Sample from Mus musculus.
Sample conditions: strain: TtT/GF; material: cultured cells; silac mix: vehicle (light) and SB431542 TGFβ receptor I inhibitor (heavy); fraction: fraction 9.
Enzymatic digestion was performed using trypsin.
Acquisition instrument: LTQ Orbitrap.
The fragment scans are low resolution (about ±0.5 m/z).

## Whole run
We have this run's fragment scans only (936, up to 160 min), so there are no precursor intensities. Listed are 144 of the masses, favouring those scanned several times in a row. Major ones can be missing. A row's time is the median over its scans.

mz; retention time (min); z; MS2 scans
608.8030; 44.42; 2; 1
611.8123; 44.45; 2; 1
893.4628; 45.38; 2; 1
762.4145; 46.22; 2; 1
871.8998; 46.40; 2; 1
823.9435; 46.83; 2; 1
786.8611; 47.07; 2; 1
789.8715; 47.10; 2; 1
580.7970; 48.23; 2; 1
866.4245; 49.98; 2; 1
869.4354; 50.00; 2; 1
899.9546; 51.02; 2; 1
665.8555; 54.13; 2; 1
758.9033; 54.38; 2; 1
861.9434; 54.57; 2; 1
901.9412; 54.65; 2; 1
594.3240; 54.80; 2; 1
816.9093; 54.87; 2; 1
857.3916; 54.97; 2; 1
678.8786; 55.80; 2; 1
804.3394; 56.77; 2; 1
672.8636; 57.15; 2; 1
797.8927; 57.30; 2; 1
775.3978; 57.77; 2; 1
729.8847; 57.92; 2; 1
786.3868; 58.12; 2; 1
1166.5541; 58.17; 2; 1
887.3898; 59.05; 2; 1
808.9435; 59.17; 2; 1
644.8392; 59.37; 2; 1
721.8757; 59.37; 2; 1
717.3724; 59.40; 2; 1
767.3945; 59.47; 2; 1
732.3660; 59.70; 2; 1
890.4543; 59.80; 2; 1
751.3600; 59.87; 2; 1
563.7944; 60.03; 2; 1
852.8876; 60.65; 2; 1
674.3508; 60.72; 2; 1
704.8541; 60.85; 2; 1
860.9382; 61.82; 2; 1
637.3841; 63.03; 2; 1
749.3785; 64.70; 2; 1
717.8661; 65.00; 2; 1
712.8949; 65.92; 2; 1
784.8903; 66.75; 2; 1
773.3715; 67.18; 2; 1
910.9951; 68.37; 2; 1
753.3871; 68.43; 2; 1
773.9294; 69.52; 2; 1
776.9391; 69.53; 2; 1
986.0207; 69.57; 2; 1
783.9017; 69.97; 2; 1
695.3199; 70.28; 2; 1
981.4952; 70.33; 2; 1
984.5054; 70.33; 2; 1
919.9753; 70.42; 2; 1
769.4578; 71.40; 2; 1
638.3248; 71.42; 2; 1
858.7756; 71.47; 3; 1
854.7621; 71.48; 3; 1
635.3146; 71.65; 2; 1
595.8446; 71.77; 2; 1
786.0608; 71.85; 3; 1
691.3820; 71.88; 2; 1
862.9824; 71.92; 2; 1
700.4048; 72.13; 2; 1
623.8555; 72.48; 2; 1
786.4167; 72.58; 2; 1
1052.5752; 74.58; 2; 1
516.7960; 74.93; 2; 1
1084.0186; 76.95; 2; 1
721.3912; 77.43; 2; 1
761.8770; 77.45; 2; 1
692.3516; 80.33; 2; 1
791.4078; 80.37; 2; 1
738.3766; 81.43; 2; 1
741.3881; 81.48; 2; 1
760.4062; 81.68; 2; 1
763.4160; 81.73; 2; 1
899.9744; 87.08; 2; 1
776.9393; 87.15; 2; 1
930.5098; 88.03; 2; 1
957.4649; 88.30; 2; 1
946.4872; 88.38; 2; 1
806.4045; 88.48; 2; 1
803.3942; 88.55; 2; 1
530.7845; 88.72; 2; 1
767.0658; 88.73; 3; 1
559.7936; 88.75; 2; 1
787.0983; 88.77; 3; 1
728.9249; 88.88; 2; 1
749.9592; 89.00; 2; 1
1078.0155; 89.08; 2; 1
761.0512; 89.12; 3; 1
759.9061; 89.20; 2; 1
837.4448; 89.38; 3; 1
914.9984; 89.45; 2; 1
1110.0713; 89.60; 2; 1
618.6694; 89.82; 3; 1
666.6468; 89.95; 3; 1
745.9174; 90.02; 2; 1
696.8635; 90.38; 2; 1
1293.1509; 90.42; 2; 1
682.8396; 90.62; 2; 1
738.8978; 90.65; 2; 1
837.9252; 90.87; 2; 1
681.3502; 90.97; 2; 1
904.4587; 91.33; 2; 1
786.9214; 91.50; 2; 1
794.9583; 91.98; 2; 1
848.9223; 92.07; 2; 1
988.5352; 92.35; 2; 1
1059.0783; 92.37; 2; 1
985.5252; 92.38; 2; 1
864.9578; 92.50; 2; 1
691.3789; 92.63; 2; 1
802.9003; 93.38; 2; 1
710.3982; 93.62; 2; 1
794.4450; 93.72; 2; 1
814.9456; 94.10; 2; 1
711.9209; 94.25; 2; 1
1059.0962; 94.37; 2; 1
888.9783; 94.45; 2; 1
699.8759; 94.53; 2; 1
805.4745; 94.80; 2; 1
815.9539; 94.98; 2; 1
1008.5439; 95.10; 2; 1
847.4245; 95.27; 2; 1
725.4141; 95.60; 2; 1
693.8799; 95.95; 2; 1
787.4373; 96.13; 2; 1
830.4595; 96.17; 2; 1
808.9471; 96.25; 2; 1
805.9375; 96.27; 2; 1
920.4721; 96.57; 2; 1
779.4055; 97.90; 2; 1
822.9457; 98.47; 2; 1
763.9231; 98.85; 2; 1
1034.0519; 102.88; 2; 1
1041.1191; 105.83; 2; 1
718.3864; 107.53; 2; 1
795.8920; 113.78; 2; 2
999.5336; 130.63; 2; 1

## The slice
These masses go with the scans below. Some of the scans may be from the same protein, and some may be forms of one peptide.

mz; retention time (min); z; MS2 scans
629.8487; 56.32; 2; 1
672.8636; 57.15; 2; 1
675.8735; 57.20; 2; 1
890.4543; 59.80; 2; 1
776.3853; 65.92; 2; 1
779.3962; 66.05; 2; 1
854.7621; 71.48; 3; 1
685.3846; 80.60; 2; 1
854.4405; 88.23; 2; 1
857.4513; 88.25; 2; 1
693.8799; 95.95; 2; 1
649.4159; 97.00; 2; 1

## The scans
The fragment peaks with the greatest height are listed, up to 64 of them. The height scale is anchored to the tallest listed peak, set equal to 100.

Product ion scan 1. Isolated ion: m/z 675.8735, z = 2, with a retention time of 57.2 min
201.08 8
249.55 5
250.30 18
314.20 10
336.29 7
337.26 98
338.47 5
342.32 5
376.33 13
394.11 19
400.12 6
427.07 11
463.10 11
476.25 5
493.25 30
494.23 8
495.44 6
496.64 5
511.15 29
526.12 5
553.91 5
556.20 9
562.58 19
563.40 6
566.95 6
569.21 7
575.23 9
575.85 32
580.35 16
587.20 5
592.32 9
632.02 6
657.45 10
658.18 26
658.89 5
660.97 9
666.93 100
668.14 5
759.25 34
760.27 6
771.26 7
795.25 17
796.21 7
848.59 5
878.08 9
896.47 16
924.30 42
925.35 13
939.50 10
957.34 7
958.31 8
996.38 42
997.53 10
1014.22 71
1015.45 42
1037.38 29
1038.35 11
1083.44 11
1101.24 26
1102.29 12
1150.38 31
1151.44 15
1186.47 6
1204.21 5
Peptide candidates:
#1 TVIIEQSWGSPK[Label:13C(6)] [0.99]
Peak identities:
337.26: y3
394.11: y4
580.35: y5
795.25: y7
924.30: y8
1037.38: y9
1150.38: y10
575.85: y10²⁺
201.08: b2
314.20: b3
427.07: b4
556.20: b5
771.26: b7
957.34: b8
1014.22: b9
1101.24: b10
939.50: b8-H2O
996.38: b9-H2O
1083.44: b10-H2O
666.93: p-H2O²⁺
796.21: y7 isotope
925.35: y8 isotope
997.53: b9-H2O isotope
1038.35: y9 isotope
1102.29: b10 isotope
1151.44: y10 isotope

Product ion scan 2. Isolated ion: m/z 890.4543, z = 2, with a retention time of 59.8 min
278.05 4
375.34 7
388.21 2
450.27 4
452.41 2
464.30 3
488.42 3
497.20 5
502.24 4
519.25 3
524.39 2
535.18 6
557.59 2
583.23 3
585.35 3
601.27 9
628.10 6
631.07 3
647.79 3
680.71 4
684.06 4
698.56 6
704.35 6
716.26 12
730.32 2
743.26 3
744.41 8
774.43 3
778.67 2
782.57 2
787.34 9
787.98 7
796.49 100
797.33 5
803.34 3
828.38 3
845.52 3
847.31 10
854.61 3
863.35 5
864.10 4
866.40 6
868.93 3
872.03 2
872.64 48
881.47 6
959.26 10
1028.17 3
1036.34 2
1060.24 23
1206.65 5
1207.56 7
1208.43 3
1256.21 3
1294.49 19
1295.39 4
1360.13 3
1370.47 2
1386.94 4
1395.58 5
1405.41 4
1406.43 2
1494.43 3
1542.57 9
Peptide candidates:
#1 STPVTSFTNEDLLHGR[Label:13C(6)] [0.99]
Peak identities:
601.27: y5
716.26: y6
959.26: y8
1060.24: y9
1207.56: y10
1294.49: y11
647.79: y11²⁺
1395.58: y12
796.49: y14²⁺
847.31: y15²⁺
1405.41: b13
1542.57: b14
583.23: y5-H2O
828.38: y7-NH3
787.34: y14-H2O²⁺
803.34: b8-H2O
1036.34: a10
881.47: p-H2O²⁺
1208.43: y10 isotope
1295.39: y11 isotope
1406.43: b13 isotope

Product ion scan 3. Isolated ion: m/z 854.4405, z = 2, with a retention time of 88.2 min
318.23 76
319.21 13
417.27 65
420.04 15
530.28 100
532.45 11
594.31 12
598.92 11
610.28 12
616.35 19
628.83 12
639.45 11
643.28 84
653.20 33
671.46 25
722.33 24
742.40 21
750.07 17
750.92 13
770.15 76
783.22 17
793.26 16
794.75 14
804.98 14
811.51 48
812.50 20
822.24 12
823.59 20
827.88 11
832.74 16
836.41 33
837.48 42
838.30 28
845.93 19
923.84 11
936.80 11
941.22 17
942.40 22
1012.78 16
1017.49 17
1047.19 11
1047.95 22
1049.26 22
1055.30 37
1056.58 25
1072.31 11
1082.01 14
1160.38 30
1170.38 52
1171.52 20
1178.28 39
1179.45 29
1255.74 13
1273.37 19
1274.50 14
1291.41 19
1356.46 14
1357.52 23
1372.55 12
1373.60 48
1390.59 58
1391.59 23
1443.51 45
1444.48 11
Peptide candidates:
#1 TYSWDNAQVILVGNK [0.90]
#2 TYSWDNAQVLLVGNK [0.05]
The I/L forms fit the peaks equally well.
Peak identities for the leading candidate:
318.23: y3
417.27: y4
530.28: y5
643.28: y6
742.40: y7
1055.30: y10
1170.38: y11
1356.46: y12
1443.51: y13
722.33: y13²⁺
653.20: b5
1178.28: b10
1291.41: b11
1390.59: b12
750.07: b6-NH3
1160.38: b10-H2O
1273.37: b11-H2O
1372.55: b12-H2O
1373.60: b12-NH3
1171.52: y11 isotope
1179.45: b10 isotope
1391.59: b12 isotope
1444.48: y13 isotope

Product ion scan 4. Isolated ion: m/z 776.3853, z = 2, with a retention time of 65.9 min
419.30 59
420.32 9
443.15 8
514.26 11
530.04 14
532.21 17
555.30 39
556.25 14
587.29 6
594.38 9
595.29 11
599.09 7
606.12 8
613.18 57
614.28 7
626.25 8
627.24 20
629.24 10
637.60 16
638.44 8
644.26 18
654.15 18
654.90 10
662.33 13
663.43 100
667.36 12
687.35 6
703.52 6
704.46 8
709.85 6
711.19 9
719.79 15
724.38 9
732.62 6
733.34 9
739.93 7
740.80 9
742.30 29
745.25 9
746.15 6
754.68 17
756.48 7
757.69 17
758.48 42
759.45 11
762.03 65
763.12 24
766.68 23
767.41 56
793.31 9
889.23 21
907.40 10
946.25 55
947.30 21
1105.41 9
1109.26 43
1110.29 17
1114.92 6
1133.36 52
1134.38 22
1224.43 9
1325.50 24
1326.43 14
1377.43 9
Peptide candidates:
#1 ILTDYGFEGHPFR [0.99]
Peak identities:
419.30: y3
613.18: y5
742.30: y6
889.23: y7
946.25: y8
1109.26: y9
555.30: y9²⁺
1224.43: y10
1325.50: y11
719.79: y12²⁺
443.15: b4
606.12: b5
1133.36: b10
1377.43: b12
595.29: y5-H2O
663.43: y11²⁺ or b6
767.41: p-H2O²⁺
420.32: y3 isotope
614.28: y5 isotope
947.30: y8 isotope
1110.29: y9 isotope
1134.38: b10 isotope
1326.43: y11 isotope

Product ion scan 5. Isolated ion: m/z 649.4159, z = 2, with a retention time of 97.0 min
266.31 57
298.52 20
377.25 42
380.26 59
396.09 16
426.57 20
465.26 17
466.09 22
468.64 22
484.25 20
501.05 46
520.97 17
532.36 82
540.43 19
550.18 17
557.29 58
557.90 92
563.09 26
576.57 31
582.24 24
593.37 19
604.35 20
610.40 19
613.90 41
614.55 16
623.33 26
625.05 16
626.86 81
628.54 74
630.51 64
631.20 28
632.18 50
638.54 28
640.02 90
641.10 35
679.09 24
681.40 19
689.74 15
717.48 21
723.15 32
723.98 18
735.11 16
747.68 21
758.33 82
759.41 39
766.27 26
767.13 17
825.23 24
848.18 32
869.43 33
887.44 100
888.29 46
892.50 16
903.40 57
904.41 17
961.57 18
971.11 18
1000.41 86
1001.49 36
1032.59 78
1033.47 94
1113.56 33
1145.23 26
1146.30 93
Peptide candidates:
#1 ALLLEILHEIK[Label:13C(6)] [0.99]
Peak identities:
266.31: y2
532.36: y4
758.33: y6
887.44: y7
1000.41: y8
501.05: y8²⁺
1113.56: y9
557.29: y9²⁺
613.90: y10²⁺
540.43: b5
766.27: b7
903.40: b8
1032.59: b9
640.02: p-H2O²⁺
759.41: y6 isotope
767.13: b7 isotope
888.29: y7 isotope
904.41: b8 isotope
1001.49: y8 isotope

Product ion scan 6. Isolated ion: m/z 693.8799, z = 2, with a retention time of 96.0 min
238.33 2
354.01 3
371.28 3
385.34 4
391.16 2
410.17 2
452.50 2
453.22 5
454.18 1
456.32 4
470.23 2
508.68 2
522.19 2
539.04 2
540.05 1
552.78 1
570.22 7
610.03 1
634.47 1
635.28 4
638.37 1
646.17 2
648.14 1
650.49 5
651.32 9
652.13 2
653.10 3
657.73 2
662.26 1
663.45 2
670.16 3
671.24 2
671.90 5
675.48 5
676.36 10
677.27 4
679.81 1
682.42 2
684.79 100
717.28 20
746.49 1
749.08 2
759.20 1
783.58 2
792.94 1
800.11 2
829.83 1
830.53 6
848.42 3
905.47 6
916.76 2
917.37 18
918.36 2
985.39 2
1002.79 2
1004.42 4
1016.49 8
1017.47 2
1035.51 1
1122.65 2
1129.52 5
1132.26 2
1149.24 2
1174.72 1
Peptide candidates:
#1 QEIVSLFNAFGR[Label:13C(6)] [0.99]
Peak identities:
385.34: y3
456.32: y4
570.22: y5
717.28: y6
830.53: y7
917.37: y8
1016.49: y9
1129.52: y10
371.28: b3
670.16: b6
354.01: b3-NH3
453.22: b4-NH3
684.79: p-H2O²⁺
454.18: b4-NH3 isotope
918.36: y8 isotope
1017.47: y9 isotope

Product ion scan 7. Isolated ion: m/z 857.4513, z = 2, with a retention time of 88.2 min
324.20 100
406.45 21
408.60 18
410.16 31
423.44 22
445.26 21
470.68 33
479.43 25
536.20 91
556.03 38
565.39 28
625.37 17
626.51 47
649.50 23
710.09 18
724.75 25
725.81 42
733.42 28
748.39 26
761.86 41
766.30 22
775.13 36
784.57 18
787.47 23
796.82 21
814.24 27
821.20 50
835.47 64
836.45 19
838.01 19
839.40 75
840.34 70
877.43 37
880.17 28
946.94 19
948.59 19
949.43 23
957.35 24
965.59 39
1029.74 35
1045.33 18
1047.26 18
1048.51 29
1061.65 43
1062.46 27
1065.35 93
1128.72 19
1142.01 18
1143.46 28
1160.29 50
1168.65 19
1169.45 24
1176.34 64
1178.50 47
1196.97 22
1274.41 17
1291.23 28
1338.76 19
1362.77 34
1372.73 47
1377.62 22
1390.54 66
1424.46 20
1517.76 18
Peptide candidates:
#1 TYSWDNAQVILVGNK[Label:13C(6)] [0.50]
#2 TYSWDNAQVLLVGNK[Label:13C(6)] [0.50]
The I/L forms fit the peaks equally well.
Peak identities for the leading candidate:
324.20: y3
423.44: y4
536.20: y5
649.50: y6
748.39: y7
1061.65: y10
1176.34: y11
1362.77: y12
725.81: y13²⁺
1065.35: b9
1178.50: b10
1390.54: b12
949.43: b8-NH3
1047.26: b9-H2O
1048.51: b9-NH3
1274.41: b11-NH3
1062.46: y10 isotope

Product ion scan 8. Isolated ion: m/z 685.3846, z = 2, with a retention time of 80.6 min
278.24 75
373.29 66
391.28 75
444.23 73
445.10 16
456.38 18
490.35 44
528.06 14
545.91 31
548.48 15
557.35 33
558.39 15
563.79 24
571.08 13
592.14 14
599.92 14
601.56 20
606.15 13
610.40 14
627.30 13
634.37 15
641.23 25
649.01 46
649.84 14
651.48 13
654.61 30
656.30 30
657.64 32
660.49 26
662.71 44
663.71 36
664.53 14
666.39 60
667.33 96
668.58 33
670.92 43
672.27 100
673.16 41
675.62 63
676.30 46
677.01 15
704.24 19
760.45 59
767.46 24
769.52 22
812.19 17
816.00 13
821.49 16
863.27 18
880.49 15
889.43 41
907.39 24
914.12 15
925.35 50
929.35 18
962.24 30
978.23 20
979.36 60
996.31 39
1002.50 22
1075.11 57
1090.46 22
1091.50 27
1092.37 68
Peptide candidates:
#1 YGFIEGNVVIPR[Label:13C(6)] [0.99]
Peak identities:
278.24: y2
391.28: y3
490.35: y4
760.45: y7
889.43: y8
1002.50: y9
610.40: b5
667.33: b6
880.49: b8
979.36: b9
373.29: y3-H2O
676.30: p-H2O²⁺

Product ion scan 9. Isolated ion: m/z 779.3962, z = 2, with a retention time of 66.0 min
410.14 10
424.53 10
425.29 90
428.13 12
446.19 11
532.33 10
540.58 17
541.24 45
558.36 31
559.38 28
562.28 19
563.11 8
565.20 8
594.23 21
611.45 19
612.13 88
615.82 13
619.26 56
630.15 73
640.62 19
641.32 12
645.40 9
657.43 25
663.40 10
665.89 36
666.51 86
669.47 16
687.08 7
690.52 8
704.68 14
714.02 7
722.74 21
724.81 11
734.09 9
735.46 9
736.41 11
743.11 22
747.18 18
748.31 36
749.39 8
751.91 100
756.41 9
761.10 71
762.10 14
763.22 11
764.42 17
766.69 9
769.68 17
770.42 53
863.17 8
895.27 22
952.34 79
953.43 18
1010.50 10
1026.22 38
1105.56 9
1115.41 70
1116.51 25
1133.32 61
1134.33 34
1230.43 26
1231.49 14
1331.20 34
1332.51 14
Compared with scan 4, the neutral mass is about 6.02 Da heavier. Shared peaks include that scan's b10. Moved by the same mass: that scan's y5 to 619.26, y6 to 748.31, y7 to 895.27, y8 to 952.34, y9 to 1115.41.
Peptide candidates:
#1 ILTDYGFEGHPFR[Label:13C(6)] [0.99]
Peak identities:
562.28: y4
619.26: y5
748.31: y6
895.27: y7
952.34: y8
1115.41: y9
558.36: y9²⁺
666.51: y11²⁺
722.74: y12²⁺
1133.32: b10
714.02: y12-H2O²⁺
615.82: y10²⁺ or b11²⁺
1230.43: y10 or b11
770.42: p-H2O²⁺
563.11: y4 isotope
749.39: y6 isotope
953.43: y8 isotope
1116.51: y9 isotope
1134.33: b10 isotope

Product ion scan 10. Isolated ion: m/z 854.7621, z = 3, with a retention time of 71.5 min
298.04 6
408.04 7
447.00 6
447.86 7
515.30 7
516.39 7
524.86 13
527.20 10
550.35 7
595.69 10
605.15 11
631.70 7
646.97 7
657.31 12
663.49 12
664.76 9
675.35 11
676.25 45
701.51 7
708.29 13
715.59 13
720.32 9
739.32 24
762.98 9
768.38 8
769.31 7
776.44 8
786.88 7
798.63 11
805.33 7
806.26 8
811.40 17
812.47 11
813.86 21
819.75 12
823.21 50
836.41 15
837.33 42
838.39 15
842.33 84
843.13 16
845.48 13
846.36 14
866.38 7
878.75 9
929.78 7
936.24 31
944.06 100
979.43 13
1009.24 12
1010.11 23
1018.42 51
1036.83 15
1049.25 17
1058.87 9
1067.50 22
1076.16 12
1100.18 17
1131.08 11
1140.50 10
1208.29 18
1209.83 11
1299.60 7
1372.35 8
Peptide candidates:
#1 AVLKDPNDHTVC[Carbamidomethyl]YLLFANQSEK [0.99]
Peak identities:
605.15: y5
676.25: y6
823.21: y7
936.24: y8
1049.25: y9
1372.35: y11
786.88: y13²⁺
646.97: y16³⁺
1018.42: y17²⁺
1076.16: y18²⁺
1140.50: y19²⁺
527.20: b5
595.69: b11²⁺
813.86: b14²⁺
944.06: b16²⁺
979.43: b17²⁺
1036.83: b18²⁺
1100.18: b19²⁺
762.98: b20³⁺
1208.29: b21²⁺
846.36: y14-H2O²⁺
1131.08: y19-H2O²⁺
720.32: b7-H2O
806.26: y7-NH3 or b21³⁺

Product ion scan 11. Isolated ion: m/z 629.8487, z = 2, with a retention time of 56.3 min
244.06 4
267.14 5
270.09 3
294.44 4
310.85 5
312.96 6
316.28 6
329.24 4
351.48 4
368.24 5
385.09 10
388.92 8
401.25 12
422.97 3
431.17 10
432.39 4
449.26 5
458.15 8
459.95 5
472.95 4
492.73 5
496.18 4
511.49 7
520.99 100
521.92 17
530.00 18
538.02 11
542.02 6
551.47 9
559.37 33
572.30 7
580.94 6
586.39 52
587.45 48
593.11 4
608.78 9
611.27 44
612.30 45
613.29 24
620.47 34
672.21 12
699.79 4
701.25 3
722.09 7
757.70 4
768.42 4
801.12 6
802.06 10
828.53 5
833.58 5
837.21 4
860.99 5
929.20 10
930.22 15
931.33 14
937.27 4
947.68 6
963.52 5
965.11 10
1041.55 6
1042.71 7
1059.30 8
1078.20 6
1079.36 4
Peptide candidates:
#1 SIQEELQHLR[Label:13C(6)] [0.99]
Peak identities:
431.17: y3
559.37: y4
672.21: y5
401.25: y6²⁺
930.22: y7
530.00: y8²⁺
586.39: y9²⁺
329.24: b3
458.15: b4
620.47: p-H2O²⁺

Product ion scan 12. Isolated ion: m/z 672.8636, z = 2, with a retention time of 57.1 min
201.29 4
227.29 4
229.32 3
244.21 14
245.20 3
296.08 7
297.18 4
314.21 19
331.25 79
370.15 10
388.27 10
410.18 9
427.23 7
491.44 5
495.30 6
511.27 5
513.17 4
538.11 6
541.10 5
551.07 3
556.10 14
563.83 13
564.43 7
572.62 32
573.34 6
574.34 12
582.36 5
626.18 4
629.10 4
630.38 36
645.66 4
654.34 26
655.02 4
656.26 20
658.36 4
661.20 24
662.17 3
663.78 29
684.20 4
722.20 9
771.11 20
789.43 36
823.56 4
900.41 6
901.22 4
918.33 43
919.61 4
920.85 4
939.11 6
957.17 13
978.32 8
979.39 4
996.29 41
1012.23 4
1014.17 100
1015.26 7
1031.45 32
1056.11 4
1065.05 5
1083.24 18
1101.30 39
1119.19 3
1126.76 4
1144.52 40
Compared with scan 1, this peptide measures about 6.02 Da lighter. Shared peaks include scan 1's b3, b4 and b10. Shifted by that mass: that scan's y4 to 388.27, y5 to 574.34, y7 to 789.43, y8 to 918.33, y9 to 1031.45.
Peptide candidates:
#1 TVIIEQSWGSPK [0.99]
Peak identities:
244.21: y2
388.27: y4
574.34: y5
661.20: y6
789.43: y7
918.33: y8
1031.45: y9
1144.52: y10
572.62: y10²⁺
314.21: b3
427.23: b4
684.20: b6
1101.30: b10
370.15: y4-H2O
900.41: y8-H2O
563.83: y10-H2O²⁺
296.08: b3-H2O
410.18: b4-NH3
538.11: b5-H2O
656.26: a6
331.25: y3 or y6²⁺
556.10: b5 or y5-H2O
771.11: b7 or y7-H2O
663.78: p-H2O²⁺
662.17: y6 isotope

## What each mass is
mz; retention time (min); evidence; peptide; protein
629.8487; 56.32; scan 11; SIQEELQHLR[Label:13C(6)]; Plec
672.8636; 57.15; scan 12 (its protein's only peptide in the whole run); TVIIEQSWGSPK; Hspd1 (rests on one peptide)
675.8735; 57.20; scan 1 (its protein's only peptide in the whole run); TVIIEQSWGSPK[Label:13C(6)]; Hspd1 (rests on one peptide)
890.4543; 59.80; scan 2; STPVTSFTNEDLLHGR[Label:13C(6)]; Cspg4
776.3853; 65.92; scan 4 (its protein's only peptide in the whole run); ILTDYGFEGHPFR; Ndufs3 (rests on one peptide)
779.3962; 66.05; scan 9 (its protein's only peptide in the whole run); ILTDYGFEGHPFR[Label:13C(6)]; Ndufs3 (rests on one peptide)
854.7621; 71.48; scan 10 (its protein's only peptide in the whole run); AVLKDPNDHTVC[Carbamidomethyl]YLLFANQSEK; Cyb5r3 (rests on one peptide)
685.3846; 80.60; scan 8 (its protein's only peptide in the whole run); YGFIEGNVVIPR[Label:13C(6)]; Cd44 (rests on one peptide)
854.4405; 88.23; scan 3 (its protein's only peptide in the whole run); TYSWDNAQVILVGNK; Rab3d (or a close relative) (rests on one peptide)
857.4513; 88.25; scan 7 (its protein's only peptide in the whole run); TYSWDNAQVILVGNK[Label:13C(6)] (I or L uncertain); Rab3d (or a close relative) (rests on one peptide)
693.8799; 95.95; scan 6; QEIVSLFNAFGR[Label:13C(6)]; Ero1a
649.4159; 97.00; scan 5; ALLLEILHEIK[Label:13C(6)]; Ero1a

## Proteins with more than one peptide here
- Scans 5 and 6: 2 peptides of ERO1-like protein alpha (Ero1a, Q8R180). These scans cover residues 338-348 and 434-445 of its 464 residues.